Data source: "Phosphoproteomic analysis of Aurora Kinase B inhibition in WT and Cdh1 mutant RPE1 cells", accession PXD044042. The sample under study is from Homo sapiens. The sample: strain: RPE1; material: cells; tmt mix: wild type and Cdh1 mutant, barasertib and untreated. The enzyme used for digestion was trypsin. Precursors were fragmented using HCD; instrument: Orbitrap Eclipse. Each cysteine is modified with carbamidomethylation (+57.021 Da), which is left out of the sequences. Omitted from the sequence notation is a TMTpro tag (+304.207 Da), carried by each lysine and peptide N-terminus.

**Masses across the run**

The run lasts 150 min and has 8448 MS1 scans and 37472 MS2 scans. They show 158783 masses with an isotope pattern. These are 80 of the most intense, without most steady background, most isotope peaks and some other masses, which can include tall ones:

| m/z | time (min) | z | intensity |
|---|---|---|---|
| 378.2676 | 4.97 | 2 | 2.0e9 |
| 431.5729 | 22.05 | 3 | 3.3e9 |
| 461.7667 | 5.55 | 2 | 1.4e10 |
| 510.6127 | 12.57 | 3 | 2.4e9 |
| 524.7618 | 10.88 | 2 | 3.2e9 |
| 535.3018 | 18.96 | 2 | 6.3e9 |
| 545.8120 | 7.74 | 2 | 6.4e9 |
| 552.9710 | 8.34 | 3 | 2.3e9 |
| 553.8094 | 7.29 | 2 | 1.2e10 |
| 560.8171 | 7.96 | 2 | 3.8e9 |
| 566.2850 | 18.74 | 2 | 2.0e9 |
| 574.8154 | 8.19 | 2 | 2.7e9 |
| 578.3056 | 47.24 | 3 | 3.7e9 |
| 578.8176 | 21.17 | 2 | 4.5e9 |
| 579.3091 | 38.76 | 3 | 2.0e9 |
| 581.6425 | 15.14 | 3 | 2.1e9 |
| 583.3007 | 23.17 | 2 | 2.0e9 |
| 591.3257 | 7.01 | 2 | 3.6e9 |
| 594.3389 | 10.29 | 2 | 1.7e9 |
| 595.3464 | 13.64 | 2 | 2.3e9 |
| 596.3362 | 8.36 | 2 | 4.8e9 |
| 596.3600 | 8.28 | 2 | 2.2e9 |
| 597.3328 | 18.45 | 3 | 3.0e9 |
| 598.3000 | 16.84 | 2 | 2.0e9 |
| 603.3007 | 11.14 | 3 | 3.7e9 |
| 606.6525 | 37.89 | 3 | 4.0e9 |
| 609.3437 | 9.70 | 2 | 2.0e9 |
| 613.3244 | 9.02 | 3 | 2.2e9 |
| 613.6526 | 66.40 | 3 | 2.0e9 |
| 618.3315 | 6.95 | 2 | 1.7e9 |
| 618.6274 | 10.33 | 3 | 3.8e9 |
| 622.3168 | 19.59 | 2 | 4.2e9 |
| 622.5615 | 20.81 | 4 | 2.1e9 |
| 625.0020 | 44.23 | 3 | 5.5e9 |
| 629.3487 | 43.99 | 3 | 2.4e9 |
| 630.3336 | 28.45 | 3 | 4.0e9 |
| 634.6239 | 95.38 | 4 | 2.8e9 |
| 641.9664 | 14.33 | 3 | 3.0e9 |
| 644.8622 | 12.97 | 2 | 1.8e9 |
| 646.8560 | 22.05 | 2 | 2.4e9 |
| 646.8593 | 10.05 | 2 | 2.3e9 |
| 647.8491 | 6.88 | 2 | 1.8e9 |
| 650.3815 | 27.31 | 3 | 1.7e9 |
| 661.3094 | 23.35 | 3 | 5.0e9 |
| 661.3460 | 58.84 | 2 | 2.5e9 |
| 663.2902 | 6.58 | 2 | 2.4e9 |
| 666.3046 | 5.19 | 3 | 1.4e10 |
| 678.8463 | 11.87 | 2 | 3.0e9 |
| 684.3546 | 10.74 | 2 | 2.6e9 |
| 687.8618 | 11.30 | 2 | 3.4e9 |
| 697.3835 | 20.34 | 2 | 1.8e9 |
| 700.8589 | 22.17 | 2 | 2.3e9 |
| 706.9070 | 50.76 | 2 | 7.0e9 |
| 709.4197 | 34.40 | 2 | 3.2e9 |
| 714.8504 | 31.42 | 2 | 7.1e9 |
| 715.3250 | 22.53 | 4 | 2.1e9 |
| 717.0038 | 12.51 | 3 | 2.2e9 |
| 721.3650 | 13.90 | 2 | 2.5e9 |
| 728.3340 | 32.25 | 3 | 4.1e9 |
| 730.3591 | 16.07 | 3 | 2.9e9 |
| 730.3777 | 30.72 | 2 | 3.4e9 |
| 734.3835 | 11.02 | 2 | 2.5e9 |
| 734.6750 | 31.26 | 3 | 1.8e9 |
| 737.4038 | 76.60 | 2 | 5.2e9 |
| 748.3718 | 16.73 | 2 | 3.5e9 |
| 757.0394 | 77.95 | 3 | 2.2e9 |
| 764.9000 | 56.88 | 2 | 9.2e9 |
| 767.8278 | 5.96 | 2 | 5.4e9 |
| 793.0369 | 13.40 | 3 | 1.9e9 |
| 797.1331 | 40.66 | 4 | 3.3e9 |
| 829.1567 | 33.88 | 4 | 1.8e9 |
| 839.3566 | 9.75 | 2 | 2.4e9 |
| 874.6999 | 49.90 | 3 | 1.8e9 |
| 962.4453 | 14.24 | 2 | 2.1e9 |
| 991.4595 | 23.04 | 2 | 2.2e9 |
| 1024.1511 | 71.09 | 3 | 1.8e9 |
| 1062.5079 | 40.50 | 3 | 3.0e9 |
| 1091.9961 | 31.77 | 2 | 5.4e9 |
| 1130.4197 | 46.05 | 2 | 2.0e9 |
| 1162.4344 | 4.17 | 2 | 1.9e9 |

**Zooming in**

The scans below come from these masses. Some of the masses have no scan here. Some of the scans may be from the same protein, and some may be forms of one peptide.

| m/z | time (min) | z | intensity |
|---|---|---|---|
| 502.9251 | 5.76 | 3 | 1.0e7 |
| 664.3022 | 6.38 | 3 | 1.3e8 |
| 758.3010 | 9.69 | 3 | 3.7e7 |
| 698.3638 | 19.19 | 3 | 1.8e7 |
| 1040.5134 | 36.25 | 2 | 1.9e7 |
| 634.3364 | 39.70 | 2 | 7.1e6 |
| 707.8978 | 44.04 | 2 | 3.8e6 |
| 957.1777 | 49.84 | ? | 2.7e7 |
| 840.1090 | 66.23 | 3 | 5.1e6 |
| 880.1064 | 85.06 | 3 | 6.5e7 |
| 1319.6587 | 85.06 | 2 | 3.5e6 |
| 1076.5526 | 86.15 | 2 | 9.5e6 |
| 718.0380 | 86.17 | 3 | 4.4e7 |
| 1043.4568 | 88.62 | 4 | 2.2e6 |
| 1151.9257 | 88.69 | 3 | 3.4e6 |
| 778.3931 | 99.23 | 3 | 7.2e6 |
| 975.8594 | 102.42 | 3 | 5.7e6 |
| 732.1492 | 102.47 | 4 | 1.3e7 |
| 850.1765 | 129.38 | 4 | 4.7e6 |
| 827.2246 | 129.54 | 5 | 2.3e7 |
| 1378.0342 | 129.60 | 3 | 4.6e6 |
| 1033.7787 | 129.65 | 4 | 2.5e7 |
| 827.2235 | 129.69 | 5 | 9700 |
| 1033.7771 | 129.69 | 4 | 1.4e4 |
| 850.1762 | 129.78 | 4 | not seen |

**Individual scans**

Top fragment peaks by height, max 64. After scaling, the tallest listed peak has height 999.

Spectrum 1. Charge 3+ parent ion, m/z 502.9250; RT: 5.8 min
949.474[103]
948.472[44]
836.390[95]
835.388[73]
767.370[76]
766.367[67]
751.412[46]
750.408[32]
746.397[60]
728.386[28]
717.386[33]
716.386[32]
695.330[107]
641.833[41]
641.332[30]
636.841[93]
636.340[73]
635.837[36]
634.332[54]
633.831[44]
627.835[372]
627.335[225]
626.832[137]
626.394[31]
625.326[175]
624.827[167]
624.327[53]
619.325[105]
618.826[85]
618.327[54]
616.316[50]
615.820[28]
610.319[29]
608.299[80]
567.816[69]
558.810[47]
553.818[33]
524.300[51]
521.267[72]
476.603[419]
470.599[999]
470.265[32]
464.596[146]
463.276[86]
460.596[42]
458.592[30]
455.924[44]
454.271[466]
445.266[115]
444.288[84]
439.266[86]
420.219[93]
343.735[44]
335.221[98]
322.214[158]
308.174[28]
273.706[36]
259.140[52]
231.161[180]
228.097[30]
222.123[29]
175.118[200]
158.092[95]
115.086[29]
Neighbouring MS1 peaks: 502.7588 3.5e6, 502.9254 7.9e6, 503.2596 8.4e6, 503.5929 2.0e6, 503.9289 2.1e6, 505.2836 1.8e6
Peak labels:
158.092,y1-NH3
175.118,y1
231.161,b1(2+)
259.140,y2-NH3
322.214,b3-H3PO4(2+)
420.219,y4
470.265,p-H3PO4(3+)
521.267,y5
608.299,y6
695.330,y7
766.367,y8
835.388,y9-H3PO4
948.472,y10-H3PO4
Match: RLS[+79.9663]ASSTGSTR (99%)

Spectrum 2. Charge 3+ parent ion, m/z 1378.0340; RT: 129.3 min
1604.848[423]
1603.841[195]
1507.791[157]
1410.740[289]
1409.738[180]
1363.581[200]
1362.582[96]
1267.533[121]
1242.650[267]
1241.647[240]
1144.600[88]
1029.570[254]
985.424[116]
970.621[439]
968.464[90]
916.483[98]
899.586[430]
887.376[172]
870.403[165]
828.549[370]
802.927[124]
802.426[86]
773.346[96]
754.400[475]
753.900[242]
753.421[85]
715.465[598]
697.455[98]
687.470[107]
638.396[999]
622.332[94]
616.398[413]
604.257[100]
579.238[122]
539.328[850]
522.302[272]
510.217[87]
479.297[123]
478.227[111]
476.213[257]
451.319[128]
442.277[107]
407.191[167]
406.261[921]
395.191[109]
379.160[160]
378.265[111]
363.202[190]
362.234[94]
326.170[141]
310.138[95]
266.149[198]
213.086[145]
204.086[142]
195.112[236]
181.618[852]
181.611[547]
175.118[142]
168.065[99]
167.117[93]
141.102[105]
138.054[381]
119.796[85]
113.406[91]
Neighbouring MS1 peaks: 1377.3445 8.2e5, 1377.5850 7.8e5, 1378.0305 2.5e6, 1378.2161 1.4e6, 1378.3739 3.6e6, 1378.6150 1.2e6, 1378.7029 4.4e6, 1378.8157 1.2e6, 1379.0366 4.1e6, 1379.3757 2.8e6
Peak labels:
167.117,int. PP-CO
175.118,y1
195.112,int. PP
213.086,int. PD
266.149,int. APP
310.138,int. PPD
326.170,int. PDL
363.202,int. APPP
378.265,a1
395.191,int. PPAE
406.261,b1
407.191,int. PPPD
442.277,y4
478.227,int. PPAPD
510.217,int. PPAED
522.302,y5-NH3
539.328,y5
604.257,int. PDLYD
616.398,b3
638.396,y6
687.470,a4
697.455,b4-H2O
715.465,b4
753.421,y7
753.900,y14(2+)
802.426,y15(2+)
802.927,y15(2+)+i
828.549,b5
899.586,b6
916.483,y8
970.621,b7
1029.570,y9
1144.600,y10
1241.647,y11
1242.650,y11+i
1409.738,y13
1410.740,y13+i
1603.841,y15
Match: TPLVLAAPPPDS[+79.9663]PPAEDVYDVPPPAPDLYDVPPGLR (95%)

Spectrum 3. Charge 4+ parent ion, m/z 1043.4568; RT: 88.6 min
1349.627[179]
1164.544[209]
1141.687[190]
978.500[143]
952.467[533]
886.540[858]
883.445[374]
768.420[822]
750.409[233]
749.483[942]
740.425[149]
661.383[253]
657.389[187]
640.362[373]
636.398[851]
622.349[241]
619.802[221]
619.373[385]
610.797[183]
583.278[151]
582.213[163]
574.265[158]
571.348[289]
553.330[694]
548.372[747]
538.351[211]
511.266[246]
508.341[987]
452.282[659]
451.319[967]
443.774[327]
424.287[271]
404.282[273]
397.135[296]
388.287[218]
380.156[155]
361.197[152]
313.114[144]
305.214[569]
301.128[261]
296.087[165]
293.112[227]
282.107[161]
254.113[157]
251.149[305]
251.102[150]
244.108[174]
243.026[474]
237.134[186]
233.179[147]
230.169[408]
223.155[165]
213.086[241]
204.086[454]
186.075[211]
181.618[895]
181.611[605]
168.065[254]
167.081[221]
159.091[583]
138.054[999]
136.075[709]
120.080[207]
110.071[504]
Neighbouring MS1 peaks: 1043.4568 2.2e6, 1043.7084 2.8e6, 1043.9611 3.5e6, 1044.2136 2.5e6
Peak labels:
110.071,H immonium
120.080,F immonium
136.075,Y immonium
159.091,W immonium
213.086,int. PD
223.155,int. HL-CO
237.134,int. VH
244.108,int. GW
251.149,int. HL
293.112,int. YE
301.128,int. GGW
305.214,cleaved tag
424.287,a1
443.774,y5(2+)
451.319,y1
452.282,b1
508.341,y2
553.330,b2
619.373,y3-NH3
622.349,b3-H2O
636.398,y3
640.362,b3
740.425,a4
749.483,y4
750.409,b4-H2O
768.420,b4
883.445,b5
886.540,y5
952.467,b6-H3PO4
1164.544,b8-H3PO4
1349.627,b10-H3PO4
Match: FTSQDS[+79.9663]PDGQYENSEGGWMEDYDYVHLQGK (90%)

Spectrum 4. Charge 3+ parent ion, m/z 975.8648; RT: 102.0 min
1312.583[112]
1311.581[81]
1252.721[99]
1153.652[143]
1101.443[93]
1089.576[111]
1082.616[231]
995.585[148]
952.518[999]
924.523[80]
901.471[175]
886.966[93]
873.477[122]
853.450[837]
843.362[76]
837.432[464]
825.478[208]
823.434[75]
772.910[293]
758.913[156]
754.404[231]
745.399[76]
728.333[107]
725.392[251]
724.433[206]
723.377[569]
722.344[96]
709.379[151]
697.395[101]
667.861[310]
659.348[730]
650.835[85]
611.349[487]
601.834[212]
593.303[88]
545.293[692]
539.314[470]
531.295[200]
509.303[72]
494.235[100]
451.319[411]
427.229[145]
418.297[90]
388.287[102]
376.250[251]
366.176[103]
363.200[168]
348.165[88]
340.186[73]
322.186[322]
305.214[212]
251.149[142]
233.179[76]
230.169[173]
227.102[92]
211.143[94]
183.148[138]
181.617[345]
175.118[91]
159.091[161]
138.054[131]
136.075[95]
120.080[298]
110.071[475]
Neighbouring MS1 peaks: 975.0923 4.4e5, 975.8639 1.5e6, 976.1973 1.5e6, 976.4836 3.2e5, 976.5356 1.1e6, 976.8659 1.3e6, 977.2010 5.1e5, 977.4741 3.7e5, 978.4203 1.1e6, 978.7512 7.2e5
Peak labels:
110.071,H immonium
136.075,Y immonium
159.091,W immonium
251.149,int. HL
305.214,cleaved tag
366.176,int. HLD
376.250,b1
451.319,y1
494.235,int. HLDQ
539.314,b2
545.293,b6(2+)
601.834,b7(2+)
611.349,y2
650.835,b8-NH3(2+)
659.348,b8(2+)
697.395,a3
723.377,b9(2+)
724.433,y3
725.392,b3
772.910,b10(2+)
825.478,y4
837.432,b11(2+)
853.450,b4
886.966,b12(2+)
924.523,a5
952.518,b5
995.585,y6
1082.616,y7
1089.576,b6
1153.652,y8
1252.721,y9
Match: AYWQVHLDQVEVASGLTLCK (99%)

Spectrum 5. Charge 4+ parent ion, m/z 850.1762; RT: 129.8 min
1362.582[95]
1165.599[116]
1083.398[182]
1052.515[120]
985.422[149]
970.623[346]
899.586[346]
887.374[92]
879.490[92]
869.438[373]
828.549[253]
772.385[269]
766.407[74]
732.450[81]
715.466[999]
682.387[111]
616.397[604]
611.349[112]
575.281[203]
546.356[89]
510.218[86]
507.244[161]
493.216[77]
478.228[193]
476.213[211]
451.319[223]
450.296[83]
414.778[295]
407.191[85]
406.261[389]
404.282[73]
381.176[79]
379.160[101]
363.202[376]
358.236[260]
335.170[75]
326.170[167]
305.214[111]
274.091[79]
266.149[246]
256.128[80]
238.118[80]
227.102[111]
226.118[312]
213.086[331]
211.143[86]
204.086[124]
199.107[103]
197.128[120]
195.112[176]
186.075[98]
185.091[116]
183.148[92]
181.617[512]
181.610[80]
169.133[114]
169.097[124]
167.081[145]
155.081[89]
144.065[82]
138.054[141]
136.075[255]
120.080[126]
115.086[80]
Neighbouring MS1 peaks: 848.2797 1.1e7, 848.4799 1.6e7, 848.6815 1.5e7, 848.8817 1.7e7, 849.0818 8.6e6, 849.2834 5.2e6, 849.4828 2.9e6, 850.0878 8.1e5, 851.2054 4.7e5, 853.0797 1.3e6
Relative to scan 2, this peptide measures about 734.40 Da lighter. Recurring here: that scan's b1, b3, b4, b5, b6 and b7. Moved by the same mass: scan 2's y11 to 507.244 (y4 here), y15 to 869.438 (y8 here).
Peak labels:
136.075,Y immonium
266.149,int. APP
305.214,cleaved tag
326.170,int. PDL
363.202,int. APPP
381.176,int. PAPD
406.261,b1
407.191,int. PPPD
478.228,int. PPAPD
507.244,y4
510.218,int. PPAED
575.281,int. PPPAPD
616.397,b3
715.466,b4
772.385,y7
828.549,b5
869.438,y8
899.586,b6
970.623,b7
Match: TPLVLAAPPPDS[+79.9663]PPAEDVYDVPPPAPDLY (65%); or TPLVLAAPPPDSPPAEDVY[+79.9663]DVPPPAPDLY (25%)
These differ only in where the modification sits.

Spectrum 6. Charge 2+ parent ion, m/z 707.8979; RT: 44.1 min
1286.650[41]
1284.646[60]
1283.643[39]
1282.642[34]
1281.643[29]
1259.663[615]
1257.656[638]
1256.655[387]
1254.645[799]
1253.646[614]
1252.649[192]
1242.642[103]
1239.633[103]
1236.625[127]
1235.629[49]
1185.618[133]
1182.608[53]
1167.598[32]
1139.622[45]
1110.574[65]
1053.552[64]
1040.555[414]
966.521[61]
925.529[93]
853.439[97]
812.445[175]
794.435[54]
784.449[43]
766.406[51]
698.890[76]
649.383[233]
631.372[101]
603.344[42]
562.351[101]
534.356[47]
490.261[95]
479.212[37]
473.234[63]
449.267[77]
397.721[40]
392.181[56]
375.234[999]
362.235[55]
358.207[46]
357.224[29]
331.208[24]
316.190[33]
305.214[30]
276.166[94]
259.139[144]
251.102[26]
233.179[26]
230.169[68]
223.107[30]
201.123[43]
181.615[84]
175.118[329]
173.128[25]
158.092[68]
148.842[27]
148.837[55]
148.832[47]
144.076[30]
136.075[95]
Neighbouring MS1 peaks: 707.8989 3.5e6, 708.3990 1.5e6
Peak labels:
136.075,Y immonium
158.092,y1-NH3
173.128,int. SL-CO
175.118,y1
201.123,int. SL
223.107,int. SY-CO
251.102,int. SY
259.139,y2-NH3
276.166,y2
305.214,cleaved tag
357.224,y3-H2O
358.207,y3-NH3
362.235,b1
375.234,y3
392.181,int. YLN[+0.9840]
449.267,b2
473.234,y4-NH3
479.212,int. SYLN[+0.9840]
490.261,y4
534.356,a3
562.351,b3
603.344,y5
631.372,b4-H2O
649.383,b4
698.890,p-H2O(2+)
766.406,y6
784.449,a5
794.435,b5-H2O
812.445,b5
853.439,y7
925.529,b6
966.521,y8
1040.555,b7
1053.552,y9
1139.622,b8
Match: GSLSYLN[+0.9840]VTR (99%)

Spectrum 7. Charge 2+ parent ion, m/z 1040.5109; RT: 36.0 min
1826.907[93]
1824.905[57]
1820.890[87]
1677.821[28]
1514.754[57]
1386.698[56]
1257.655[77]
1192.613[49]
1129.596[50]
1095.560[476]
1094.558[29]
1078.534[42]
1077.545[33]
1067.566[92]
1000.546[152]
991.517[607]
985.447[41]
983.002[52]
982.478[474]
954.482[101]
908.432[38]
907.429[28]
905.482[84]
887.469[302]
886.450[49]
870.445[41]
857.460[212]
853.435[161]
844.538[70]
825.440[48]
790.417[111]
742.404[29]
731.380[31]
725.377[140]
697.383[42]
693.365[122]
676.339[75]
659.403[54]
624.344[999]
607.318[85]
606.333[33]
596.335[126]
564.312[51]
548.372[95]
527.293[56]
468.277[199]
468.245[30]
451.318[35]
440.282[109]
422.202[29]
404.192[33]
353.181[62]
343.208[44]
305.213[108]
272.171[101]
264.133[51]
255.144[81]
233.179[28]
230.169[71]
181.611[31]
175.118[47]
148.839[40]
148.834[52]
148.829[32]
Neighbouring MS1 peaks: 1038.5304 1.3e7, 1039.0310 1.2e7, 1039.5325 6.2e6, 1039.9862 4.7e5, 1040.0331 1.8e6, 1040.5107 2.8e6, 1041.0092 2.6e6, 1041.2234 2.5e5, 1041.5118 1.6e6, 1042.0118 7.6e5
Peak labels:
175.118,y1
255.144,y2-NH3
272.171,y2
305.213,cleaved tag
343.208,y3
353.181,int. PPSA
440.282,a1
468.245,int. QELP
468.277,b1
527.293,y5
596.335,b2
606.333,y6-H2O
607.318,y6-NH3
624.344,y6
693.365,y7-H3PO4
697.383,a3
725.377,b3
790.417,y8-H3PO4
825.440,a4
853.435,b4
887.469,y9-H3PO4
954.482,a5
982.478,b5
985.447,y9
991.517,p-H3PO4(2+)
1000.546,y10-H3PO4
1067.566,a6
1077.545,b6-H2O
1078.534,b6-NH3
1095.560,b6
1129.596,y11-H3PO4
1192.613,b7
1257.655,y12-H3PO4
1386.698,y13-H3PO4
1514.754,y14-H3PO4
Match: YQEQELPPS[+79.9663]PPSAPR (99%)

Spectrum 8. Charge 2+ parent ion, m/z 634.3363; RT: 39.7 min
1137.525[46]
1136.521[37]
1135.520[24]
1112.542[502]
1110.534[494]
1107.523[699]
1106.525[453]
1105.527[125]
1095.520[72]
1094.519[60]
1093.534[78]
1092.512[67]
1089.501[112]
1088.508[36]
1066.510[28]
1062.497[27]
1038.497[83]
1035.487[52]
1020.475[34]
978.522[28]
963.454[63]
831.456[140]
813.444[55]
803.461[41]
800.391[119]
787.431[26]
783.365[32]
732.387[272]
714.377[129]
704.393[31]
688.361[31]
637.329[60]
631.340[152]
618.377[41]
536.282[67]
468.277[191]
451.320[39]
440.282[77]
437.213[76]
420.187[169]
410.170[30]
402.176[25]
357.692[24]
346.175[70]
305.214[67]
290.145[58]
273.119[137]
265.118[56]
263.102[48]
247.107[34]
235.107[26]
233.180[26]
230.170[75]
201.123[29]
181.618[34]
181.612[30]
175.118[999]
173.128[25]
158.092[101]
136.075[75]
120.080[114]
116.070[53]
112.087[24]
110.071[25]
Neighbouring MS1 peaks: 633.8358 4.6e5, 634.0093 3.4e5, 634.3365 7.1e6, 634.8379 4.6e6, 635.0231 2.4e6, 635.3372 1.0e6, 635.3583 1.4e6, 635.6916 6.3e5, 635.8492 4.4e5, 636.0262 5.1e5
Peak labels:
112.087,R-NH3 immonium
120.080,F immonium
136.075,Y immonium
158.092,y1-NH3
173.128,int. TV-CO
175.118,y1
201.123,int. TV
235.107,int. FD-CO
247.107,int. YT-H2O
263.102,int. FD
265.118,int. YT
273.119,y2-NH3
290.145,y2
305.214,cleaved tag
420.187,y3-NH3
437.213,y3
440.282,a1
468.277,b1
536.282,y4
631.340,b2
637.329,y5
704.393,a3
714.377,b3-H2O
732.387,b3
783.365,y6-NH3
800.391,y6
803.461,a4
813.444,b4-H2O
831.456,b4
978.522,b5
Match: YYTVFDR (99%)

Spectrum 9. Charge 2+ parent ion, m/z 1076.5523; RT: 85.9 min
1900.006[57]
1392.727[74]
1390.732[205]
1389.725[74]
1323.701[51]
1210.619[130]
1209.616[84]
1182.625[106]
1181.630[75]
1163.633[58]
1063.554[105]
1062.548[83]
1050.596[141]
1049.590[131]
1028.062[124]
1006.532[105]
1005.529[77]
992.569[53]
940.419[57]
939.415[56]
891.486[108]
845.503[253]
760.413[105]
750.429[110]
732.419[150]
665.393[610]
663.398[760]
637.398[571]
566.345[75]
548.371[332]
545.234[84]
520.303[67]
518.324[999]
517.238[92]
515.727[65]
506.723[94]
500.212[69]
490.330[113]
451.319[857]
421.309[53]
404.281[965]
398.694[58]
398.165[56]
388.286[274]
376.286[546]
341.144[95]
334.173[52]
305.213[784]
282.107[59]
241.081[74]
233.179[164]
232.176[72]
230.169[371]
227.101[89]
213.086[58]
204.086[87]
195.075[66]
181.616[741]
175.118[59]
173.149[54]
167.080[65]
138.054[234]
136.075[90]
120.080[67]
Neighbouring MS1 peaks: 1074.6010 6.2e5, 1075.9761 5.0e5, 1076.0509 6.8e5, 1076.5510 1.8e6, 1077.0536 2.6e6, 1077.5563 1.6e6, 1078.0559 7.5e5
Peak labels:
120.080,F immonium
213.086,int. PD
227.101,int. PE
305.213,cleaved tag
341.144,int. PEN
376.286,a1
398.165,int. PENG
404.281,b1
451.319,y1
490.330,a2
518.324,b2
545.234,int. PENGF
566.345,y2
637.398,a3
663.398,y3
665.393,b3
732.419,y4-H3PO4
845.503,y5-H3PO4
891.486,b5
992.569,y6-H3PO4
1005.529,b6
1049.590,y7-H3PO4
1050.596,y7-H3PO4+i
1062.548,b7
1063.554,b7+i
1163.633,y8-H3PO4
1181.630,a8
1182.625,a8+i
1209.616,b8
1389.725,y10-H3PO4
Match: VNFPENGFLS[+79.9663]PDK (99%)

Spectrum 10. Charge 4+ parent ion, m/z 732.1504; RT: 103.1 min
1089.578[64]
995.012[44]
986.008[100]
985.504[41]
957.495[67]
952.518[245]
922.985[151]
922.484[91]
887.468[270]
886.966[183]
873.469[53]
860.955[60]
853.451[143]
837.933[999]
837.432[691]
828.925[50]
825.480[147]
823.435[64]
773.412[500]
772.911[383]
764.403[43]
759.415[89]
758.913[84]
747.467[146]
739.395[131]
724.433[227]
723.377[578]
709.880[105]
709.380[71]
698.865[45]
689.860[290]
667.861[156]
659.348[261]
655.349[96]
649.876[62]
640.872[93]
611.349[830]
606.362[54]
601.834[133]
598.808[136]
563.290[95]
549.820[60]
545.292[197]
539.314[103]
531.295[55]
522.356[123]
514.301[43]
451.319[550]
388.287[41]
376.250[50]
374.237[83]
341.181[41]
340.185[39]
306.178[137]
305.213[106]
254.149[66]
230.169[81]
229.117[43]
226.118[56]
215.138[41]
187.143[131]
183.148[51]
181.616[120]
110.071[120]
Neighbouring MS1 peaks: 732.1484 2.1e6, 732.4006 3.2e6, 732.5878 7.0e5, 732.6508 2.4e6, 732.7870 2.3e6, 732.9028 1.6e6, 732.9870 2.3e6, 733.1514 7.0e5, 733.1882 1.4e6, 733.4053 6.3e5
Same neutral mass as scan 4, in a different charge state. Shared peaks include that scan's b9(2+), b10(2+), b11(2+), b12(2+), y1, y2, y3 and y4.
Peak labels:
110.071,H immonium
187.143,int. LT-CO
215.138,int. LT
229.117,int. LD
305.213,cleaved tag
306.178,y2(2+)
376.250,b1
451.319,y1
539.314,b2
545.292,b6(2+)
601.834,b7(2+)
611.349,y2
659.348,b8(2+)
723.377,b9(2+)
724.433,y3
764.403,b10-NH3(2+)
772.911,b10(2+)
773.412,b10(2+)+i
825.480,y4
828.925,b11-NH3(2+)
837.432,b11(2+)
837.933,b11(2+)+i
853.451,b4
886.966,b12(2+)
887.468,b12(2+)+i
922.484,b13(2+)
922.985,b13(2+)+i
952.518,b5
957.495,b14-NH3(2+)
985.504,b15-H2O(2+)
1089.578,b6
Match: AYWQVHLDQVEVASGLTLCK (99%)

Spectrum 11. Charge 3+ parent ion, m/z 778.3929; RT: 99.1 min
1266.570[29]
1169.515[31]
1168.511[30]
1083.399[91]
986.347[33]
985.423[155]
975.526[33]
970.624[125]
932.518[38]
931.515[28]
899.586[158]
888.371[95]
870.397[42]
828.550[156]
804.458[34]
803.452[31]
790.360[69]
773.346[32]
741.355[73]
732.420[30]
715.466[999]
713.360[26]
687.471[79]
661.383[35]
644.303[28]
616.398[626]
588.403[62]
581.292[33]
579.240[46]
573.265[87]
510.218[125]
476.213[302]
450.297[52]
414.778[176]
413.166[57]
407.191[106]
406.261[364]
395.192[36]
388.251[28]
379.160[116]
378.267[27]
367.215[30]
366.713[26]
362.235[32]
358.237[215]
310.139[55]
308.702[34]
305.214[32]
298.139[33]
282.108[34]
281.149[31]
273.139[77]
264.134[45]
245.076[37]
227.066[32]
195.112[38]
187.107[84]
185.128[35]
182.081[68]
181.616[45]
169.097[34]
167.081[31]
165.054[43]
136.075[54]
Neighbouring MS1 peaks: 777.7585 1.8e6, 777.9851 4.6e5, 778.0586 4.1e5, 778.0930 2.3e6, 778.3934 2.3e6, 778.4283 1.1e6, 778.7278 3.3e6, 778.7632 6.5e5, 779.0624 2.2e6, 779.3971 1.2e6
Against scan 2, the neutral mass is about 1798.92 Da lighter. Shared peaks include scan 2's b1, b3, b4, b5, b6 and b7.
Peak labels:
136.075,Y immonium
169.097,int. AP
182.081,y1
185.128,int. LA
195.112,int. PP
227.066,int. ED-H2O
245.076,int. ED
281.149,y2
298.139,int. PAE
305.214,cleaved tag
310.139,int. PPD
378.267,a1
395.192,int. PPAE
406.261,b1
407.191,int. PPPD
413.166,int. PAED
510.218,int. PPAED
588.403,a3
616.398,b3
687.471,a4
715.466,b4
790.360,y7
828.550,b5
899.586,b6
970.624,b7
1168.511,y11-H3PO4
1169.515,y11-H3PO4+i
Match: TPLVLAAPPPDS[+79.9663]PPAEDVY (99%)

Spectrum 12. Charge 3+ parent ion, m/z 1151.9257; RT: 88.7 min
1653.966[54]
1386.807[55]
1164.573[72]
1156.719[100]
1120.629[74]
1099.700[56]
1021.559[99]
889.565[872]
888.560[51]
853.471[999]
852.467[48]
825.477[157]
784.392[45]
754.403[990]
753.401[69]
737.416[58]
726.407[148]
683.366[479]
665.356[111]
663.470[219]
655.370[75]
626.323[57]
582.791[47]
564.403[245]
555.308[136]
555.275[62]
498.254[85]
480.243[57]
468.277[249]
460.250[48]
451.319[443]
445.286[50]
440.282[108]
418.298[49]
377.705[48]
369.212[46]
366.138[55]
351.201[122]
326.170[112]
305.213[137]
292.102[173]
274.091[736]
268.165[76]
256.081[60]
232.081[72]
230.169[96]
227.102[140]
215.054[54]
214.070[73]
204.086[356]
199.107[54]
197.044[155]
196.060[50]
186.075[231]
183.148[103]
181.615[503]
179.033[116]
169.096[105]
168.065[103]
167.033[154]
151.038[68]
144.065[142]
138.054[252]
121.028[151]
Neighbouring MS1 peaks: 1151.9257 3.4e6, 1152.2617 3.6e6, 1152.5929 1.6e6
Peak labels: nothing assigned
Match: none found

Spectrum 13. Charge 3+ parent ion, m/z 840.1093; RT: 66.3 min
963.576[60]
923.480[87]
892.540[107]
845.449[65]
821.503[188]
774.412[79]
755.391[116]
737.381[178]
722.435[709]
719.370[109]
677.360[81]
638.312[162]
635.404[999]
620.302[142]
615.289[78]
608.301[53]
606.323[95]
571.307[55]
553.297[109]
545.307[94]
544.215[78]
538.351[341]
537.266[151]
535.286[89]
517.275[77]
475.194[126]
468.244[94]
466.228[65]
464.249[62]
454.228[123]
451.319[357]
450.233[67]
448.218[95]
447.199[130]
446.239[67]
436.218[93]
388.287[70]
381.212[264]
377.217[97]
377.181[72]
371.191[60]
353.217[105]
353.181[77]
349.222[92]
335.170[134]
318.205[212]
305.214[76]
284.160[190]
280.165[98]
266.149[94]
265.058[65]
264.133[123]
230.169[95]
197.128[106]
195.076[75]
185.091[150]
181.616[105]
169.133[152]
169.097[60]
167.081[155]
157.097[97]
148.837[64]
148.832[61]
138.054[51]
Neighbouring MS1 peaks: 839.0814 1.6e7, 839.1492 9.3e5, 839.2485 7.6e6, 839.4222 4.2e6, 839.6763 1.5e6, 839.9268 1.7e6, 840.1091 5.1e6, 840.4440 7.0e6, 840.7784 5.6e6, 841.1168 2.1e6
Peak labels: nothing assigned
Match: not identified

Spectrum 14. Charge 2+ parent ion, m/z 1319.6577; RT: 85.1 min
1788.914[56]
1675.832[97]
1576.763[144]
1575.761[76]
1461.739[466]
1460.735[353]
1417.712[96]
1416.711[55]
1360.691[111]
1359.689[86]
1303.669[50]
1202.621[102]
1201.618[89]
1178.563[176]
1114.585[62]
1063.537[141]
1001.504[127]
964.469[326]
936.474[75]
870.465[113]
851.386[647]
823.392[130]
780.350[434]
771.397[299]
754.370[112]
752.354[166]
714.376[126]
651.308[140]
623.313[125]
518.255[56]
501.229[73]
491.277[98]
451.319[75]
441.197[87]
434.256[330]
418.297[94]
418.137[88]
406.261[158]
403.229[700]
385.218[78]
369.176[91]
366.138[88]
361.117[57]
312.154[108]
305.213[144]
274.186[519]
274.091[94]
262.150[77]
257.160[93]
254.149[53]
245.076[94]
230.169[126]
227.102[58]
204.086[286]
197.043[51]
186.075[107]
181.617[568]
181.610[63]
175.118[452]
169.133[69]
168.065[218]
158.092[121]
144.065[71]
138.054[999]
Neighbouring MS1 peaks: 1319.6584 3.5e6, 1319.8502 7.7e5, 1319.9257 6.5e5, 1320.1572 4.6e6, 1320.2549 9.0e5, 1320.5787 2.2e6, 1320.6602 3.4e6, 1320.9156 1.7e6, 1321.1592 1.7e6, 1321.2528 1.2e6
Peak labels:
158.092,y1-NH3
175.118,y1
245.076,int. DE
254.149,int. VGP
257.160,y2-NH3
274.186,y2
305.213,cleaved tag
312.154,int. PVD
361.117,int. CEA
369.176,int. GPVD
385.218,y3-H2O
403.229,y3
406.261,a1
418.137,int. GCEA
434.256,b1
441.197,int. PVDE
491.277,b2
501.229,y4-NH3
518.255,y4
623.313,a3
651.308,b3
714.376,y6
752.354,a4
754.370,y7-NH3
771.397,y7
780.350,b4
823.392,a5
851.386,b5
870.465,y8
936.474,a6
964.469,b6
1001.504,y9
1063.537,b7
1114.585,y10
1178.563,b8
1201.618,y11
1202.621,y11+i
1359.689,y13
1360.691,y13+i
1460.735,y14
1461.739,y14+i
1575.761,y15
Match: EGCEAIVDTGTSLMVGPVDEVR (99%)

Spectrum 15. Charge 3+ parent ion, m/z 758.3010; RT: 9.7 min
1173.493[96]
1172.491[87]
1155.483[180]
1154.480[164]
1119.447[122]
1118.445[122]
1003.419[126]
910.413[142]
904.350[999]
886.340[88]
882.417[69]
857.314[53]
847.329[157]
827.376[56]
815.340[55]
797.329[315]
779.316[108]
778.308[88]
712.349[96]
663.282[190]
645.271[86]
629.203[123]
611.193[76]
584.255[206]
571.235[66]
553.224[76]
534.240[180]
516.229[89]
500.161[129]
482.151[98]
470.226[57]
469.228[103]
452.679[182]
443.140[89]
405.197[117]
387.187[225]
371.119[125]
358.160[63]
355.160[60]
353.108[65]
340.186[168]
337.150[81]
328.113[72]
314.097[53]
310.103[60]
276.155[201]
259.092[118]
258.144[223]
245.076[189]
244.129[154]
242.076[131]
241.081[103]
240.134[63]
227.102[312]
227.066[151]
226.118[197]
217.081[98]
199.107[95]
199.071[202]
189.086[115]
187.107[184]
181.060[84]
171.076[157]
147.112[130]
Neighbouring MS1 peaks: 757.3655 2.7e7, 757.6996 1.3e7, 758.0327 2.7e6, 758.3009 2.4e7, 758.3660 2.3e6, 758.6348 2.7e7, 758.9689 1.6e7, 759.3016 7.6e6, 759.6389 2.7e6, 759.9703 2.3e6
Peak labels: nothing assigned
Match: no reliable match

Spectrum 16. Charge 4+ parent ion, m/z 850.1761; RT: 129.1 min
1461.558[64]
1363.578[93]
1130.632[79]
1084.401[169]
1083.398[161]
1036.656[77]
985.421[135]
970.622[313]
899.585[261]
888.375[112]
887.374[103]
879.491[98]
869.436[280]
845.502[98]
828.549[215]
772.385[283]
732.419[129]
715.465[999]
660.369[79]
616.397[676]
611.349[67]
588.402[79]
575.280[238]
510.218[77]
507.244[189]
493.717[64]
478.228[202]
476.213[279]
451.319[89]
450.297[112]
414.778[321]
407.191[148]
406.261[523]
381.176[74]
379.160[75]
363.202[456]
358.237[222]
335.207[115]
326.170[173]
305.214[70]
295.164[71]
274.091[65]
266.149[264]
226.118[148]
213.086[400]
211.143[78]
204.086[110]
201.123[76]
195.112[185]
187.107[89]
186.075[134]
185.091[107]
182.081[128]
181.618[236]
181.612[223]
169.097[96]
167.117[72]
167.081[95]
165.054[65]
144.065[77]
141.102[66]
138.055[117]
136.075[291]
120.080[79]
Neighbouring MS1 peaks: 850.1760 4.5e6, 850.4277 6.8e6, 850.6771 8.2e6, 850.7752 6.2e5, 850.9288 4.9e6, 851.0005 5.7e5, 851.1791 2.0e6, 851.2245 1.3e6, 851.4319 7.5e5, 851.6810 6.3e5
Compared with scan 2, this peptide measures about 734.40 Da lighter. The peaks in common include scan 2's b1, b3, b4, b5, b6 and b7. Moved by the same mass: that scan's y8 to 182.081 (y1 here), y9 to 295.164 (y2 here), y11 to 507.244 (y4 here), y15 to 869.436 (y8 here).
Peak labels:
136.075,Y immonium
182.081,y1
266.149,int. APP
295.164,y2
305.214,cleaved tag
326.170,int. PDL
363.202,int. APPP
381.176,int. PAPD
406.261,b1
407.191,int. PPPD
478.228,int. PPAPD
507.244,y4
510.218,int. PPAED
575.280,int. PPPAPD
588.402,a3
616.397,b3
715.465,b4
772.385,y7
828.549,b5
869.436,y8
899.585,b6
970.622,b7
Match: TPLVLAAPPPDSPPAEDVY[+79.9663]DVPPPAPDLY (60%); or TPLVLAAPPPDS[+79.9663]PPAEDVYDVPPPAPDLY (30%)
These differ only in where the modification sits.

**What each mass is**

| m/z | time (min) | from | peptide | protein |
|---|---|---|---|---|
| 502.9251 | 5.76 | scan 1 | RLS[+79.9663]ASSTGSTR | BCAR1 |
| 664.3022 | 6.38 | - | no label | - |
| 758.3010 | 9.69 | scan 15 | no label | - |
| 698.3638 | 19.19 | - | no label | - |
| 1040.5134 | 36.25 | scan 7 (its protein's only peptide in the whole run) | YQEQELPPS[+79.9663]PPSAPR | RRAS (rests on one peptide) |
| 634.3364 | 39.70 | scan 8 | YYTVFDR | CTSD |
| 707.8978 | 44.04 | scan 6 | GSLSYLN[+0.9840]VTR | CTSD |
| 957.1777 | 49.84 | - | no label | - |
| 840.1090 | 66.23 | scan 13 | no label | - |
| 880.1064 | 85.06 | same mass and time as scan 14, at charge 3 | EGCEAIVDTGTSLMVGPVDEVR | CTSD |
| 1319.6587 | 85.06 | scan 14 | EGCEAIVDTGTSLMVGPVDEVR | CTSD |
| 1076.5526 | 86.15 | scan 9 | VNFPENGFLS[+79.9663]PDK | DNAJA1 |
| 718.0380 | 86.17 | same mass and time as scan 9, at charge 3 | VNFPENGFLS[+79.9663]PDK | DNAJA1 |
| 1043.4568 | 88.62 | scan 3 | FTSQDS[+79.9663]PDGQYENSEGGWMEDYDYVHLQGK | BCAR1 |
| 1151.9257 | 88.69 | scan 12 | no label | - |
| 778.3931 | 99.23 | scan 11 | TPLVLAAPPPDS[+79.9663]PPAEDVY | BCAR1 |
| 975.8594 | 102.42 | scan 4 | AYWQVHLDQVEVASGLTLCK | CTSD |
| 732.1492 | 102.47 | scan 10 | AYWQVHLDQVEVASGLTLCK | CTSD |
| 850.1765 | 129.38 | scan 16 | TPLVLAAPPPDSPPAEDVY[+79.9663]DVPPPAPDLY (site uncertain) | BCAR1 |
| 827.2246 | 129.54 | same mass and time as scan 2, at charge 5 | TPLVLAAPPPDS[+79.9663]PPAEDVYDVPPPAPDLYDVPPGLR | BCAR1 |
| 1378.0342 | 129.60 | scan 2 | TPLVLAAPPPDS[+79.9663]PPAEDVYDVPPPAPDLYDVPPGLR | BCAR1 |
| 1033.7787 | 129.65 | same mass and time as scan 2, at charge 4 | TPLVLAAPPPDS[+79.9663]PPAEDVYDVPPPAPDLYDVPPGLR | BCAR1 |
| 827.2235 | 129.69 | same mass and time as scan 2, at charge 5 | TPLVLAAPPPDS[+79.9663]PPAEDVYDVPPPAPDLYDVPPGLR | BCAR1 |
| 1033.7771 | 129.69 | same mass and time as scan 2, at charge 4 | TPLVLAAPPPDS[+79.9663]PPAEDVYDVPPPAPDLYDVPPGLR | BCAR1 |
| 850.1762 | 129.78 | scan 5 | TPLVLAAPPPDS[+79.9663]PPAEDVYDVPPPAPDLY (site uncertain) | BCAR1 |

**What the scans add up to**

- Scans 1, 2, 3, 5, 11 and 16: 5 peptides of Breast cancer anti-estrogen resistance protein 1 (BCAR1, P56945). These scans cover residues 344-379, 426-436 and 643-672 of its 870 residues.
- Scans 4, 6, 8, 10 and 14: 4 peptides of Cathepsin D (CTSD, P07339). These scans cover residues 257-266, 268-309 and 393-399 of its 412 residues.